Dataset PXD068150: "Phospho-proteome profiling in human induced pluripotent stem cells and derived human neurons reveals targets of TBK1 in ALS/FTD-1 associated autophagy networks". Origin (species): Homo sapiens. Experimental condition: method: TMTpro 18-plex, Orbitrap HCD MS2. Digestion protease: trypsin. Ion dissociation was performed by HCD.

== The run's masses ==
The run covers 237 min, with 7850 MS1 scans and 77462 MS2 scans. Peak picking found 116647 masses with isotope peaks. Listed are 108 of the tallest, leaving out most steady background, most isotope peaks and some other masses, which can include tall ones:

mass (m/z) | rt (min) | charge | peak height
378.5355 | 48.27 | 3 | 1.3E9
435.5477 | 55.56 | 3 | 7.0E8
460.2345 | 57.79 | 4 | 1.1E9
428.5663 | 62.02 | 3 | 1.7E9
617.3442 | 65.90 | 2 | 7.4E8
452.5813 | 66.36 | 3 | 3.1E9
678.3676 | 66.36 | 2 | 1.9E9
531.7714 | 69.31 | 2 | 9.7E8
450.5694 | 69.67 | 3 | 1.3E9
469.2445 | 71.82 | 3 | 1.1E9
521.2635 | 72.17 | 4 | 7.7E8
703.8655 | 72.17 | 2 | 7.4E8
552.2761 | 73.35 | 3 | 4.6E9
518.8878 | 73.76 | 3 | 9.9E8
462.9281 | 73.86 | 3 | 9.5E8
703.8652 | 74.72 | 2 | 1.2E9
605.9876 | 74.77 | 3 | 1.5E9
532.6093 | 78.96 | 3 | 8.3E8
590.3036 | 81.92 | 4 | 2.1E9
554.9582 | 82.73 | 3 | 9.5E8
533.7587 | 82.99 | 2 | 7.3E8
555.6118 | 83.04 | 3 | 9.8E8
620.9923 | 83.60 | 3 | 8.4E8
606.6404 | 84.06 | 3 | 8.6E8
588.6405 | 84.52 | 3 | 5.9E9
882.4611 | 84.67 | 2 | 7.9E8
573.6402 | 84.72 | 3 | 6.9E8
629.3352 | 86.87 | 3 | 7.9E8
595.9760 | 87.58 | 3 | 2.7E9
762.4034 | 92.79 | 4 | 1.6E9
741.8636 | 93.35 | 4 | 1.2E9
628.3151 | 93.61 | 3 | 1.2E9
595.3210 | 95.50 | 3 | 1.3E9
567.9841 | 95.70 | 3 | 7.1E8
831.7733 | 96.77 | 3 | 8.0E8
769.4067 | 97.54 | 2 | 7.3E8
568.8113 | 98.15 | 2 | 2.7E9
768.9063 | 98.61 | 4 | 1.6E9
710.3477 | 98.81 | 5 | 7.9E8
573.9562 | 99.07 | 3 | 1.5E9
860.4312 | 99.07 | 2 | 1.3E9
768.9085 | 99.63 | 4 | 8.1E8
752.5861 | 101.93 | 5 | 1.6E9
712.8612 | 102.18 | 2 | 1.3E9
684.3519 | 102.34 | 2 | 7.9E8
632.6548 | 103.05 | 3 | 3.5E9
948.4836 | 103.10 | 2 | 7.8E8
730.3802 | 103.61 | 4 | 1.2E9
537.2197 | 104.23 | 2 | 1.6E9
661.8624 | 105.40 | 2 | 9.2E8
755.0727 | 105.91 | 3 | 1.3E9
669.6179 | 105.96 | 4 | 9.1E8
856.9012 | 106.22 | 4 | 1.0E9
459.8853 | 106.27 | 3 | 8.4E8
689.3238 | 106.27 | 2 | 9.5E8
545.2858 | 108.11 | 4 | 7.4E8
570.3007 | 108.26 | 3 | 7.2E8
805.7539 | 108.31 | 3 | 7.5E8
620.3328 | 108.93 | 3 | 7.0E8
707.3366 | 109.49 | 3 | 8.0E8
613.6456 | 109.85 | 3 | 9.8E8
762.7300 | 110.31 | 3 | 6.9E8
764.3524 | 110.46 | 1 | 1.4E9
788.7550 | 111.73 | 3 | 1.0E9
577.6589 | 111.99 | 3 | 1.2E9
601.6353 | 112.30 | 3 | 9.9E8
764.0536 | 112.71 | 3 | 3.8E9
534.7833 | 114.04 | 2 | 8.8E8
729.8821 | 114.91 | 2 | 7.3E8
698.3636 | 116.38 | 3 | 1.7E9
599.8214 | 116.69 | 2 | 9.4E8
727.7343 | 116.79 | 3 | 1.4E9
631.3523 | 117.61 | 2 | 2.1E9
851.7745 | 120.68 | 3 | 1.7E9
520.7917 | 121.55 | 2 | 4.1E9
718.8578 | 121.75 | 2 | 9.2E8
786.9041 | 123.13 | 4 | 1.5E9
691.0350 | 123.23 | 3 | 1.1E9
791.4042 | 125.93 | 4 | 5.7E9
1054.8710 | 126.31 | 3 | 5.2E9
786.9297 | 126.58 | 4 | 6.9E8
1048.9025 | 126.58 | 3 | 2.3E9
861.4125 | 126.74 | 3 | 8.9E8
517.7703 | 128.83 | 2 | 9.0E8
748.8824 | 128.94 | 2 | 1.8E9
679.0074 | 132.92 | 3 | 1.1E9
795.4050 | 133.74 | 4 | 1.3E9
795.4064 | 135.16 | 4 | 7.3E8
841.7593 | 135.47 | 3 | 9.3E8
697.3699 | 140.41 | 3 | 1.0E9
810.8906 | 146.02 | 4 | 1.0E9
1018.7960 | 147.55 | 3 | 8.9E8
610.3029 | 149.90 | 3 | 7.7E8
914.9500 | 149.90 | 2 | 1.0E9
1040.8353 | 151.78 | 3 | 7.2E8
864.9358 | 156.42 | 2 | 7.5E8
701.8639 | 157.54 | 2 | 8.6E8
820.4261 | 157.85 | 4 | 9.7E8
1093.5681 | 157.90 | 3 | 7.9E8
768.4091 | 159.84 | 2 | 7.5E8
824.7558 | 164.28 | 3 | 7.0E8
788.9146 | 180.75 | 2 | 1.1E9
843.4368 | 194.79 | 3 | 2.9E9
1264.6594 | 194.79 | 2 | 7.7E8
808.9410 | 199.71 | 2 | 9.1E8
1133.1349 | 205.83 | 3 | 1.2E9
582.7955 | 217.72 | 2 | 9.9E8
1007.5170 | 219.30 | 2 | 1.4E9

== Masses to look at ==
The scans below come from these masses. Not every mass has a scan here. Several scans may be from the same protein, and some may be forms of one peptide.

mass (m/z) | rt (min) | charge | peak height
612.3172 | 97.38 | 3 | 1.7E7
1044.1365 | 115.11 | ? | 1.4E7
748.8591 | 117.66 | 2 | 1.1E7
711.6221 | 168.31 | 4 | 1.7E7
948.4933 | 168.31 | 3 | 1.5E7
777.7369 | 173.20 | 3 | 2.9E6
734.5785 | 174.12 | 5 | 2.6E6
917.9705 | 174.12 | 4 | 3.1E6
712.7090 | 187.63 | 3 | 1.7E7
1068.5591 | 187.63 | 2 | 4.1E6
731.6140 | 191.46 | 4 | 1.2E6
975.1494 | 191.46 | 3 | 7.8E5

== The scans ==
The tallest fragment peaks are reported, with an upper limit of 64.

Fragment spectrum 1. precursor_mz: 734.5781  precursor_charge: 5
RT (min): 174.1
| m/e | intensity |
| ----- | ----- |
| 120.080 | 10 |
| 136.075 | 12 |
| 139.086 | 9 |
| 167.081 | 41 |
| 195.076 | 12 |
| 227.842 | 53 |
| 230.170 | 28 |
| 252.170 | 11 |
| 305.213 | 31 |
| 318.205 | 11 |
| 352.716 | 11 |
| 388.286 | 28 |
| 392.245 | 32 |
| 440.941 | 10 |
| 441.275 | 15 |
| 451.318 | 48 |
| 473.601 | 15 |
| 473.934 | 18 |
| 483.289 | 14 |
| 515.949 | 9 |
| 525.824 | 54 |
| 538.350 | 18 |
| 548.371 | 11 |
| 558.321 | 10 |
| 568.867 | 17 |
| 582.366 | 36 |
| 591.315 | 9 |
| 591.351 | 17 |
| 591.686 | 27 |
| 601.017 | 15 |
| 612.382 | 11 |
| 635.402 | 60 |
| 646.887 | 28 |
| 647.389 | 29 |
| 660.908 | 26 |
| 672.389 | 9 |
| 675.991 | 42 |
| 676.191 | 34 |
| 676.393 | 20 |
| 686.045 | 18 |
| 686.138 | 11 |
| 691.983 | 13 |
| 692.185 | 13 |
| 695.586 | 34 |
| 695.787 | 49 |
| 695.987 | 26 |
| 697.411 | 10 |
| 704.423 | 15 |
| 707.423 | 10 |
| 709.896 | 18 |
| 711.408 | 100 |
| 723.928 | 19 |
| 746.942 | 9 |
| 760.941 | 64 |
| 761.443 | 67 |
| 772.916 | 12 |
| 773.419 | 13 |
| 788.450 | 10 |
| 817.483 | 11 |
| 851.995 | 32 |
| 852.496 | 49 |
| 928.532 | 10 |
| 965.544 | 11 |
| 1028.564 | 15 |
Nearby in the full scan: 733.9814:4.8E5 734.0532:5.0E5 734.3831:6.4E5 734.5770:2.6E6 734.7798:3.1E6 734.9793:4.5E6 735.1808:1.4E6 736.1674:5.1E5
ID: [+304.2071]-SPEK[+304.2071]IEEVLS[+79.9663]PEGS[+79.9663]PSK[+304.2071]S[+79.9663]PSK[+304.2071]
Match confidence: 0.98
Source protein: Gamma-adducin (ADD3, Q9UEY8)
Identified fragments: 305.213 intact tag, 318.205 y3++, 352.716 y4-H3PO4++, 392.245 b1, 451.318 y1, 473.601 y7+++, 473.934 y7+++ isotope, 525.824 b4++, 538.350 y2, 568.867 y5-H3PO4++, 582.366 b5++, 612.382 y6-H3PO4++, 635.402 y3, 646.887 b6++, 647.389 b6++ isotope, 660.908 y7-H3PO4++, 704.423 y4-H3PO4, 709.896 y7++, 711.408 b7++, 760.941 b8++, 761.443 b8++ isotope, 772.916 y9-H3PO4++, 773.419 y9-H3PO4++ isotope, 817.483 b9++, 851.995 b10-H3PO4++, 852.496 b10-H3PO4++ isotope

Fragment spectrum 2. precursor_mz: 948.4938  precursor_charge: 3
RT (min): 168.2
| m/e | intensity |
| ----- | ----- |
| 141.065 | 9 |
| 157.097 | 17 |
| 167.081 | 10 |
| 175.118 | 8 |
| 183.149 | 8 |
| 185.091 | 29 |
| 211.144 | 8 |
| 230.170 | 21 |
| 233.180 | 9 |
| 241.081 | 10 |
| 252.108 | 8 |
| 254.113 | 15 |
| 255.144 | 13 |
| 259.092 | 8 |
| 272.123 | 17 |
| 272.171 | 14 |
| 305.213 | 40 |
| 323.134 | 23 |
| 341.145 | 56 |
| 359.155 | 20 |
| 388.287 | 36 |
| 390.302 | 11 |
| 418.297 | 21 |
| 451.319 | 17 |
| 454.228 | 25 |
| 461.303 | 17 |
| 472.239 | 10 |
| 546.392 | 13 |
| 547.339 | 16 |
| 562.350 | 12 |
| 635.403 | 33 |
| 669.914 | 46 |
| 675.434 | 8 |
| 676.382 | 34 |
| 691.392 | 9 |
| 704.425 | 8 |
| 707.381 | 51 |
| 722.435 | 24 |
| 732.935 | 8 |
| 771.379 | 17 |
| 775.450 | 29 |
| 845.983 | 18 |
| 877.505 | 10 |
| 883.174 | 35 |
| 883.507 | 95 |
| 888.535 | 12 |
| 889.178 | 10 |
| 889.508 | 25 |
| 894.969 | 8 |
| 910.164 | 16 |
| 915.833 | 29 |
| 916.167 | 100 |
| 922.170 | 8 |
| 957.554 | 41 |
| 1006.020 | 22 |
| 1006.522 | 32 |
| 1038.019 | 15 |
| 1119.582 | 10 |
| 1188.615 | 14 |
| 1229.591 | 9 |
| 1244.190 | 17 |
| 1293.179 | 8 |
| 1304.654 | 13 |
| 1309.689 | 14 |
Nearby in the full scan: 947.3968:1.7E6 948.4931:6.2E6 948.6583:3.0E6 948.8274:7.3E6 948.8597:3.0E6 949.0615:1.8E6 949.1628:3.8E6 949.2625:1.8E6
ID: [+304.2071]-IEEVLS[+79.9663]PEGS[+79.9663]PSK[+304.2071]SPSK[+304.2071]
Match confidence: 0.98
Source protein: Gamma-adducin (ADD3, Q9UEY8)
Identified fragments: 254.113 SPS-H2O internal, 272.123 SPS internal, 305.213 intact tag, 390.302 a1, 418.297 b1, 451.319 y1, 547.339 b2, 635.403 y3, 669.914 y7++, 676.382 b3, 704.425 y4-H2O, 722.435 y4, 732.935 y9-H3PO4++, 775.450 b4, 845.983 y11-H3PO4++, 888.535 b5, 894.969 y11++, 915.833 p-H3PO4+++, 957.554 b6-H3PO4

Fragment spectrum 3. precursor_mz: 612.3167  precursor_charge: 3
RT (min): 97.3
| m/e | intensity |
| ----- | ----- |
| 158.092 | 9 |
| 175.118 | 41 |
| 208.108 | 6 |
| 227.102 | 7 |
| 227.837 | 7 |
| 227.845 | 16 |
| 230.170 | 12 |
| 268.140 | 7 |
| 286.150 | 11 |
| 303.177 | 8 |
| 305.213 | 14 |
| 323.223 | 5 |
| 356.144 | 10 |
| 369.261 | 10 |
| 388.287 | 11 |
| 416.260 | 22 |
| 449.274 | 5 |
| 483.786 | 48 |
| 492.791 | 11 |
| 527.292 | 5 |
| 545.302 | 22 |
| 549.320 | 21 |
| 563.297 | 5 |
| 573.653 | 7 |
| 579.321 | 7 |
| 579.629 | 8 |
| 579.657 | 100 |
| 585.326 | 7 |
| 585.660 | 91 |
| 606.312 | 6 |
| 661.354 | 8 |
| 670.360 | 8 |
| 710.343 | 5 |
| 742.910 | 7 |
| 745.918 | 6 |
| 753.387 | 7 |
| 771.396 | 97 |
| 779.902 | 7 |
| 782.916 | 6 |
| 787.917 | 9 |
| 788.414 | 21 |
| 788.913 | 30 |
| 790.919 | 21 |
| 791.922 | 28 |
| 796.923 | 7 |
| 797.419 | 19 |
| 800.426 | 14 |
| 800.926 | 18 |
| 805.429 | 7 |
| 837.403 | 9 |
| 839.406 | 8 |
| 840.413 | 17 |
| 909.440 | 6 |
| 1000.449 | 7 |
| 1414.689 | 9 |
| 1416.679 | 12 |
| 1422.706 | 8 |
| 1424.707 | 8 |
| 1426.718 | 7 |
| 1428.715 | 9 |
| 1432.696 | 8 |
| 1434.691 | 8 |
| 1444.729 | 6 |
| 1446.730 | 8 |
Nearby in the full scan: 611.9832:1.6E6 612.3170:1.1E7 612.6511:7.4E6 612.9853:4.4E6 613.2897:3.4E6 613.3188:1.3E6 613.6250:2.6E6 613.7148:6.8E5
ID: [+304.2071]-K[+304.2071]C[+57.0215]S[+79.9663]PEEIQR
Match confidence: 0.99
Source protein: Ewing's tumor-associated antigen 1 (ETAA1, Q9NY74)
Identified fragments: 158.092 y1-NH3, 175.118 y1, 227.102 PE internal, 286.150 y2-NH3, 303.177 y2, 305.213 intact tag, 356.144 PEE internal, 369.261 b1++, 416.260 y3, 449.274 b2++, 483.786 b3-H3PO4++, 527.292 y4-H2O, 545.302 y4, 579.657 p-H3PO4+++, 606.312 p-H2O+++, 661.354 b6-H3PO4++, 710.343 b6++, 753.387 y6-H2O, 771.396 y6, 840.413 y7-H3PO4, 1000.449 y8-H3PO4

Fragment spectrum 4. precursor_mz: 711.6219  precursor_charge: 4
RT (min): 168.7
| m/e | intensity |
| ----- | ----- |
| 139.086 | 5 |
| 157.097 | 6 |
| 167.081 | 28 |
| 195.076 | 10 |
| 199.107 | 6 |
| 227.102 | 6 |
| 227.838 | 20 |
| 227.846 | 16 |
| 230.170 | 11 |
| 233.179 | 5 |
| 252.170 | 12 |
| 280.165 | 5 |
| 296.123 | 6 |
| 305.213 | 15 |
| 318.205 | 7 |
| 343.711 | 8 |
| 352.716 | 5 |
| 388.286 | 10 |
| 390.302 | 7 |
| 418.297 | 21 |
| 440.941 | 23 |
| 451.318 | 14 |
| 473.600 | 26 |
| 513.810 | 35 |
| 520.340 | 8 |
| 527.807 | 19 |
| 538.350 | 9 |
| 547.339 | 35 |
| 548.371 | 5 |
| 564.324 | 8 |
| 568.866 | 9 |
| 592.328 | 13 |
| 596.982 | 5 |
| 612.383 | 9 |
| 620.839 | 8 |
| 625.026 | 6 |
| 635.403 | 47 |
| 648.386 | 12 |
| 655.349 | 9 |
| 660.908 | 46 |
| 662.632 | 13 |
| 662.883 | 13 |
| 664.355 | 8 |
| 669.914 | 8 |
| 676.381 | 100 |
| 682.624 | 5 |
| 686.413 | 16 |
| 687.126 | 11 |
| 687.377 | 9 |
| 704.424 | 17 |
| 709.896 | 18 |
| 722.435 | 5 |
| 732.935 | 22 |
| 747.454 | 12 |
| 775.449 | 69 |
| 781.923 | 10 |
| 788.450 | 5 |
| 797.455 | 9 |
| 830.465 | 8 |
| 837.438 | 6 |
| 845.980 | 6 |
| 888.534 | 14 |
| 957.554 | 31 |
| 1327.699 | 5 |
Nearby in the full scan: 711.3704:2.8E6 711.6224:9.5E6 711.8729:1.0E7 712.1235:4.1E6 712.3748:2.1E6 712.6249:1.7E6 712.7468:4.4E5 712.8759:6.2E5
Same neutral mass as scan 2, in a different charge state. A modification may sit on another residue here, which would move the fragments between the two sites. Recurring here: scan 2's b1, b2, b3, b4, b5, y1 and y3.
ID: [+304.2071]-IEEVLS[+79.9663]PEGSPSK[+304.2071]S[+79.9663]PSK[+304.2071]
Match confidence: 0.98
Source protein: Gamma-adducin (ADD3, Q9UEY8)
Identified fragments: 199.107 PE-CO internal, 227.102 PE internal, 305.213 intact tag, 318.205 y3++, 352.716 y4-H3PO4++, 390.302 a1, 418.297 b1, 451.318 y1, 473.600 y7+++, 520.340 y2-H2O, 538.350 y2, 547.339 b2, 568.866 y5-H3PO4++, 596.982 y11+++, 612.383 y6-H3PO4++, 635.403 y3, 648.386 a3, 660.908 y7-H3PO4++, 676.381 b3, 687.126 p-H3PO4++++, 687.377 p-H3PO4++++ isotope, 704.424 y4-H3PO4, 709.896 y7++, 732.935 y9-H3PO4++, 747.454 a4, 775.449 b4, 781.923 y9++, 797.455 y10-H3PO4++, 837.438 y10-H2O++, 845.980 y11-H3PO4++, 888.534 b5, 957.554 b6-H3PO4, 1327.699 b10-H3PO4

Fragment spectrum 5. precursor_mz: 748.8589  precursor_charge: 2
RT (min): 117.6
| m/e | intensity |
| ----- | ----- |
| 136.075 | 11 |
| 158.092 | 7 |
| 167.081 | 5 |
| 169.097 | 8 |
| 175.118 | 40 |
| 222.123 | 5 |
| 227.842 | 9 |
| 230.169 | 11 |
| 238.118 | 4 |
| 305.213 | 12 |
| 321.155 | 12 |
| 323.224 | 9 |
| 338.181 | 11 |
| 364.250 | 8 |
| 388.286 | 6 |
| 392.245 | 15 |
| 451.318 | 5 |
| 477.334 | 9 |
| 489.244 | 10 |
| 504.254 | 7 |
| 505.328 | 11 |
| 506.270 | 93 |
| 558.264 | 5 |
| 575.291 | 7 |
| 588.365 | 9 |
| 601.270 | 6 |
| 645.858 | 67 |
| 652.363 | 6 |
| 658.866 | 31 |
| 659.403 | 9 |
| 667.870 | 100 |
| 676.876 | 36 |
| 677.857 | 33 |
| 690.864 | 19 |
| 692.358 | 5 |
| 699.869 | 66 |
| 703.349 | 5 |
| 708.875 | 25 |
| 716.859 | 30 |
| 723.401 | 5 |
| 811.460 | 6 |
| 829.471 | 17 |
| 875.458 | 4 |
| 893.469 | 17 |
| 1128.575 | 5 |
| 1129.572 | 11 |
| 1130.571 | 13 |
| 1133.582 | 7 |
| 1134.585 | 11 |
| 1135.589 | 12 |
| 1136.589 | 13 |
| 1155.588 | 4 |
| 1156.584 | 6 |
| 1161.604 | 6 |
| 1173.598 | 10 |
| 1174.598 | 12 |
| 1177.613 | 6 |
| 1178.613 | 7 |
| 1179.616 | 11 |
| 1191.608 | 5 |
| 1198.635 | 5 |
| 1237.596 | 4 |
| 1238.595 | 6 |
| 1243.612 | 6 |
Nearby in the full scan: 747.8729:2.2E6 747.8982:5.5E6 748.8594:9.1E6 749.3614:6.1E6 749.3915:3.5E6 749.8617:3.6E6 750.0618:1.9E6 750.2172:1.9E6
ID: [+304.2071]-SLM[+15.9949]ATS[+79.9663]PAYR
Match confidence: 0.95
Source protein: Zinc finger protein 608 (ZNF608, Q9ULD9)
Identified fragments: 136.075 Imm-Y, 158.092 y1-NH3, 175.118 y1, 305.213 intact tag, 321.155 y2-NH3, 338.181 y2, 364.250 a1, 392.245 b1, 477.334 a2, 489.244 y4-NH3, 504.254 y9-H3PO4++, 505.328 b2, 506.270 y4, 575.291 y5-H3PO4, 588.365 b3-CH4SO, 652.363 b3, 659.403 b4-CH4SO, 699.869 p-H3PO4++, 716.859 p-CH4SO++, 723.401 b4, 893.469 b6-H3PO4

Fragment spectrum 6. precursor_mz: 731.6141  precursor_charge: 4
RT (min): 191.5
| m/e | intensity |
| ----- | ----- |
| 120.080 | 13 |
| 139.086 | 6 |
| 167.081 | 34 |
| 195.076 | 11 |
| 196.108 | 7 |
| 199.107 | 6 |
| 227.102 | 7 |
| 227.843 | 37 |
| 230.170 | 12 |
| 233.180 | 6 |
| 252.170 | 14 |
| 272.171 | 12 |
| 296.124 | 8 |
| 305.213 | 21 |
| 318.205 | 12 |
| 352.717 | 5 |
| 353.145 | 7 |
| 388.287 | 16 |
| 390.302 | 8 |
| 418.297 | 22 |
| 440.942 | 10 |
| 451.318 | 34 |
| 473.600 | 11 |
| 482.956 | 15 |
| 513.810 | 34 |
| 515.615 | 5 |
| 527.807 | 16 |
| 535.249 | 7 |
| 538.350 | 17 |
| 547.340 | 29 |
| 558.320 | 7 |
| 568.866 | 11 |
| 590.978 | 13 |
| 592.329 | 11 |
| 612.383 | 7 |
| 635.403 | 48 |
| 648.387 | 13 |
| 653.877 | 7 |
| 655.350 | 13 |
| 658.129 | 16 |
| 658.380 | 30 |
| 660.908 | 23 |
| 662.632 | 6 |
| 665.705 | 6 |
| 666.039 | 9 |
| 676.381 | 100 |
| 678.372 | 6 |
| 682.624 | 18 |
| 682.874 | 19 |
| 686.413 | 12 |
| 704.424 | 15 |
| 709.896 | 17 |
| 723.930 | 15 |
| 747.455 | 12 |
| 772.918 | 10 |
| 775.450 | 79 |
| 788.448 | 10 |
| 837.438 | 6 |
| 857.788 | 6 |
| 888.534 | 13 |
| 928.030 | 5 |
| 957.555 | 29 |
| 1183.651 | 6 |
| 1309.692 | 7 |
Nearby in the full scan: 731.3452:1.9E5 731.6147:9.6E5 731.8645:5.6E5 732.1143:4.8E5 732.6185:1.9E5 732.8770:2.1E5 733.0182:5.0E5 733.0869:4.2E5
Compared with scan 2, this peptide measures about 79.97 Da heavier. The peaks in common include scan 2's b1, b2, b3, b4, b5, y1 and y3. Shifted by that mass, divided by the ion's charge: scan 2's y7++ to 709.896.
ID: [+304.2071]-IEEVLS[+79.9663]PEGS[+79.9663]PSK[+304.2071]S[+79.9663]PSK[+304.2071]
Match confidence: 0.95
Source protein: Gamma-adducin (ADD3, Q9UEY8)
Identified fragments: 199.107 PE-CO internal, 227.102 PE internal, 305.213 intact tag, 318.205 y3++, 352.717 y4-H3PO4++, 390.302 a1, 418.297 b1, 451.318 y1, 473.600 y7+++, 538.350 y2, 547.340 b2, 568.866 y5-H3PO4++, 612.383 y6-H3PO4++, 635.403 y3, 648.387 a3, 660.908 y7-H3PO4++, 676.381 b3, 704.424 y4-H3PO4, 709.896 y7++, 747.455 a4, 772.918 y9-H3PO4++, 775.450 b4, 837.438 y10-H3PO4++, 888.534 b5, 957.555 b6-H3PO4, 1183.651 b8-H3PO4

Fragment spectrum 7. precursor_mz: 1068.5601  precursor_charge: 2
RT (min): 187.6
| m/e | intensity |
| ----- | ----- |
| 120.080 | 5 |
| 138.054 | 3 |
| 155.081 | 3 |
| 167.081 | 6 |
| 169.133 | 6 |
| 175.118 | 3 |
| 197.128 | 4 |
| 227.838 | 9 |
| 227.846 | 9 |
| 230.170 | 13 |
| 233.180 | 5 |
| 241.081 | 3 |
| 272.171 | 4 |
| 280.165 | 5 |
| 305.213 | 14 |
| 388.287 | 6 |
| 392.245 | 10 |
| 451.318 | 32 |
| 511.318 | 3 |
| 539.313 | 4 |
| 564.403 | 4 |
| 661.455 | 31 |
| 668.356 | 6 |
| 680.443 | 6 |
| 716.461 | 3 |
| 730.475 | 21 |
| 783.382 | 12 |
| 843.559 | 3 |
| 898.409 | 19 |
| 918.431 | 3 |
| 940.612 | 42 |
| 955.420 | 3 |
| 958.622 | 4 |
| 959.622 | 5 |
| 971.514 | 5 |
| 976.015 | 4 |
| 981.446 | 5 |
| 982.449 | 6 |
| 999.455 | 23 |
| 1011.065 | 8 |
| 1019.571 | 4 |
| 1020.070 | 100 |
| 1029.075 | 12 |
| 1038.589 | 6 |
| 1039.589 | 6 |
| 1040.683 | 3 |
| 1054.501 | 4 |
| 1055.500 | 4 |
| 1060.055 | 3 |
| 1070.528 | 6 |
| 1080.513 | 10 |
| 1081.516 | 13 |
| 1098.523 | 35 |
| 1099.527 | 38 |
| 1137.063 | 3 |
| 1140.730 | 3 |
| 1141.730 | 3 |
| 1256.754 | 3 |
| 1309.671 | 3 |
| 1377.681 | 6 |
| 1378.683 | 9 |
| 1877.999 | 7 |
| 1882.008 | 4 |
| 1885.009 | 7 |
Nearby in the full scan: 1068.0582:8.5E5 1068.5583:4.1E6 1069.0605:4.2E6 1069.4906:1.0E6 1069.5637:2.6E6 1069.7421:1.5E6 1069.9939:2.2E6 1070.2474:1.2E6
ID: [+304.2071]-SFEDDTVPLS[+79.9663]PLK[+304.2071]
Match confidence: 0.99
Source protein: Gamma-adducin (ADD3, Q9UEY8)
Identified fragments: 120.080 Imm-F, 169.133 VP-CO internal, 197.128 VP internal, 305.213 intact tag, 392.245 b1, 451.318 y1, 511.318 a2, 539.313 b2, 564.403 y2, 661.455 y3, 668.356 b3, 730.475 y4-H3PO4, 783.382 b4, 843.559 y5-H3PO4, 898.409 b5, 940.612 y6-H3PO4, 981.446 b6-H2O, 982.449 b6-H2O isotope, 999.455 b6, 1019.571 p-H3PO4++, 1038.589 y6, 1039.589 y6 isotope, 1070.528 a7, 1080.513 b7-H2O, 1081.516 b7-H2O isotope, 1098.523 b7, 1099.527 b7 isotope, 1140.730 y8-H3PO4, 1141.730 y8-H3PO4 isotope, 1377.681 b10-H3PO4, 1378.683 b10-H3PO4 isotope

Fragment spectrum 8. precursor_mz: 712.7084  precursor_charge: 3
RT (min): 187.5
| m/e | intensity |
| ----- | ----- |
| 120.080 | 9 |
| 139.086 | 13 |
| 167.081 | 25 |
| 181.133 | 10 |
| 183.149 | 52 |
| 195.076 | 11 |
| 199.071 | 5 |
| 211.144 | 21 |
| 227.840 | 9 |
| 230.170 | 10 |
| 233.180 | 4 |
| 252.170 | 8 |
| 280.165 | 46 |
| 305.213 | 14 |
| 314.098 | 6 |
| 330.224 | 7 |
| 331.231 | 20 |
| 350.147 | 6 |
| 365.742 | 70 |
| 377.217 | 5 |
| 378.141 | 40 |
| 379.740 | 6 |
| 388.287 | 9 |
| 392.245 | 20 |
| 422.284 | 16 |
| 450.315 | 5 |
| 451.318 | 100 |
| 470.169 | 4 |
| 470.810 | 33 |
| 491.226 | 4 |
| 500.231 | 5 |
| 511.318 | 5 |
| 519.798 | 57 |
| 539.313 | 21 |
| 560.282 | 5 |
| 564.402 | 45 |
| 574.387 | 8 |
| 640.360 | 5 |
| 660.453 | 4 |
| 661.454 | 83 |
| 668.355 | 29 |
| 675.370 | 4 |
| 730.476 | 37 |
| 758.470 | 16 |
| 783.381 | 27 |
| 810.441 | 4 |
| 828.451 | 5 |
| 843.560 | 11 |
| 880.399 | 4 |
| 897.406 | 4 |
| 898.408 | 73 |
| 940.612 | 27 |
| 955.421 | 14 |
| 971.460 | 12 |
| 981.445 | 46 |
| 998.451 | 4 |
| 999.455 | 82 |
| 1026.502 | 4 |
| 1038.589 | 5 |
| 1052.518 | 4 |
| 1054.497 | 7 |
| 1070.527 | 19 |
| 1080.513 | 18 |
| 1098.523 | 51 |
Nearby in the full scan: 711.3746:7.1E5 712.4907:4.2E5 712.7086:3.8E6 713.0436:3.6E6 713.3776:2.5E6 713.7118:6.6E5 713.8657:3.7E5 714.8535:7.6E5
Same neutral mass as scan 7, in a different charge state and at about the same time. Recurring here: scan 7's b4, b5, b6, b7, y1, y2, y3 and y6.
ID: [+304.2071]-SFEDDTVPLS[+79.9663]PLK[+304.2071]
Match confidence: 0.99
Source protein: Gamma-adducin (ADD3, Q9UEY8)
Identified fragments: 120.080 Imm-F, 183.149 PL-CO internal, 211.144 PL internal, 305.213 intact tag, 331.231 y3++, 365.742 y4-H3PO4++, 378.141 PLS[+79.9663] internal, 392.245 b1, 422.284 y5-H3PO4++, 451.318 y1, 470.810 y6-H3PO4++, 491.226 LS[+79.9663]PL internal, 511.318 a2, 519.798 y6++, 539.313 b2, 564.402 y2, 640.360 a3, 661.454 y3, 668.355 b3, 730.476 y4-H3PO4, 783.381 b4, 810.441 y4-H2O, 828.451 y4, 843.560 y5-H3PO4, 880.399 b5-H2O, 898.408 b5, 940.612 y6-H3PO4, 971.460 a6, 981.445 b6-H2O, 999.455 b6, 1038.589 y6, 1070.527 a7, 1080.513 b7-H2O, 1098.523 b7

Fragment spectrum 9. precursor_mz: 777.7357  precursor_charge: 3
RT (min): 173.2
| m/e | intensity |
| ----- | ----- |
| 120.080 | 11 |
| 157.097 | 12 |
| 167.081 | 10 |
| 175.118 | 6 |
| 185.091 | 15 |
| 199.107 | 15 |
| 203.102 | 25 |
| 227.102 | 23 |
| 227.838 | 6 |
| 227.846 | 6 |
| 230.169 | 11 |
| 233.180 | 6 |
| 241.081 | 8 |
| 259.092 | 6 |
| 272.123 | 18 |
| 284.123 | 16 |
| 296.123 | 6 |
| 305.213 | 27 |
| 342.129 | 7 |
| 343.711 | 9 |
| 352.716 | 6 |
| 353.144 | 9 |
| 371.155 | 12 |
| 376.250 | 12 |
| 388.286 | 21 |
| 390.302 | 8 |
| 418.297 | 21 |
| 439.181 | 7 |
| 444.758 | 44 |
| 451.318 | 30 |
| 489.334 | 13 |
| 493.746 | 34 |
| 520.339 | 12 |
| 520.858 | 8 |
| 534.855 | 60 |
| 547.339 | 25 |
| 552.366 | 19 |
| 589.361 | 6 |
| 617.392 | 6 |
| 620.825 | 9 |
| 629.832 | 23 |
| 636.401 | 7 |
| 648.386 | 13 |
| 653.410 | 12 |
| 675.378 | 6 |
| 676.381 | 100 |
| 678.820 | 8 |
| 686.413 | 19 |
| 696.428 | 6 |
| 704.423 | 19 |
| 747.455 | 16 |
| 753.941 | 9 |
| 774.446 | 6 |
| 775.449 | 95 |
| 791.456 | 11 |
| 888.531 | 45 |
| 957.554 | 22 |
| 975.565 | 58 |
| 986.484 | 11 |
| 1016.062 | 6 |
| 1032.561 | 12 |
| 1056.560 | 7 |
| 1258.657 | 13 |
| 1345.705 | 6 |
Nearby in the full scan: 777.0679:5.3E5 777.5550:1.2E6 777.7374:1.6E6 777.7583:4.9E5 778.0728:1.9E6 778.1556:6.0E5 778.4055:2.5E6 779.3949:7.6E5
Compared with scan 4, this peptide measures about 512.27 Da lighter. The peaks in common include scan 4's b1, b2, b3, b4 and b5.
ID: [+304.2071]-IEEVLSPEGSPSK[+304.2071]S[+79.9663]PS
Match confidence: 0.98
Source protein: Gamma-adducin (ADD3, Q9UEY8)
Identified fragments: 185.091 y2-H2O, 199.107 PE-CO internal, 203.102 y2, 227.102 PE internal, 241.081 EE-H2O internal, 259.092 EE internal, 272.123 y3-H3PO4, 284.123 PEG internal, 305.213 intact tag, 352.716 y4-H3PO4++, 371.155 SPEG internal, 390.302 a1, 418.297 b1, 444.758 y6-H3PO4++, 493.746 y6++, 520.339 SK[+304.2071] internal, 547.339 b2, 617.392 PSK[+304.2071] internal, 629.832 y10-H3PO4++, 648.386 a3, 676.381 b3, 678.820 y10++, 704.423 y4-H3PO4, 747.455 a4, 775.449 b4, 791.456 y5-H3PO4, 888.531 b5, 957.554 b6-H2O, 975.565 b6, 986.484 y6, 1016.062 b14-H3PO4++, 1032.561 y8-H3PO4, 1258.657 y10-H3PO4, 1345.705 b10

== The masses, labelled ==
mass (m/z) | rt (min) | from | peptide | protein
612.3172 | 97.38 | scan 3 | [+304.2071]-K[+304.2071]C[+57.0215]S[+79.9663]PEEIQR | ETAA1
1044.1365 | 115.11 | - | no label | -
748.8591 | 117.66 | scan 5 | [+304.2071]-SLM[+15.9949]ATS[+79.9663]PAYR | ZNF608
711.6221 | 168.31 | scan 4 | [+304.2071]-IEEVLS[+79.9663]PEGSPSK[+304.2071]S[+79.9663]PSK[+304.2071] | ADD3
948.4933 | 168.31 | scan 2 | [+304.2071]-IEEVLS[+79.9663]PEGS[+79.9663]PSK[+304.2071]SPSK[+304.2071] | ADD3
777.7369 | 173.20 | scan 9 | [+304.2071]-IEEVLSPEGSPSK[+304.2071]S[+79.9663]PS | ADD3
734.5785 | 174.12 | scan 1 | [+304.2071]-SPEK[+304.2071]IEEVLS[+79.9663]PEGS[+79.9663]PSK[+304.2071]S[+79.9663]PSK[+304.2071] | ADD3
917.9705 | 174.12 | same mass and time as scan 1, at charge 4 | [+304.2071]-SPEK[+304.2071]IEEVLS[+79.9663]PEGS[+79.9663]PSK[+304.2071]S[+79.9663]PSK[+304.2071] | ADD3
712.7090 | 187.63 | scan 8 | [+304.2071]-SFEDDTVPLS[+79.9663]PLK[+304.2071] | ADD3
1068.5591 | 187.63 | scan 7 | [+304.2071]-SFEDDTVPLS[+79.9663]PLK[+304.2071] | ADD3
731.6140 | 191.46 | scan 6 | [+304.2071]-IEEVLS[+79.9663]PEGS[+79.9663]PSK[+304.2071]S[+79.9663]PSK[+304.2071] | ADD3
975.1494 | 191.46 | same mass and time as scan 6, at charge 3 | [+304.2071]-IEEVLS[+79.9663]PEGS[+79.9663]PSK[+304.2071]S[+79.9663]PSK[+304.2071] | ADD3

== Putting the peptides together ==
- Scans 1, 2, 4, 6, 7, 8 and 9: 4 peptides of Gamma-adducin (ADD3, Q9UEY8). These scans cover residues 414-426 and 664-684 of its 706 residues.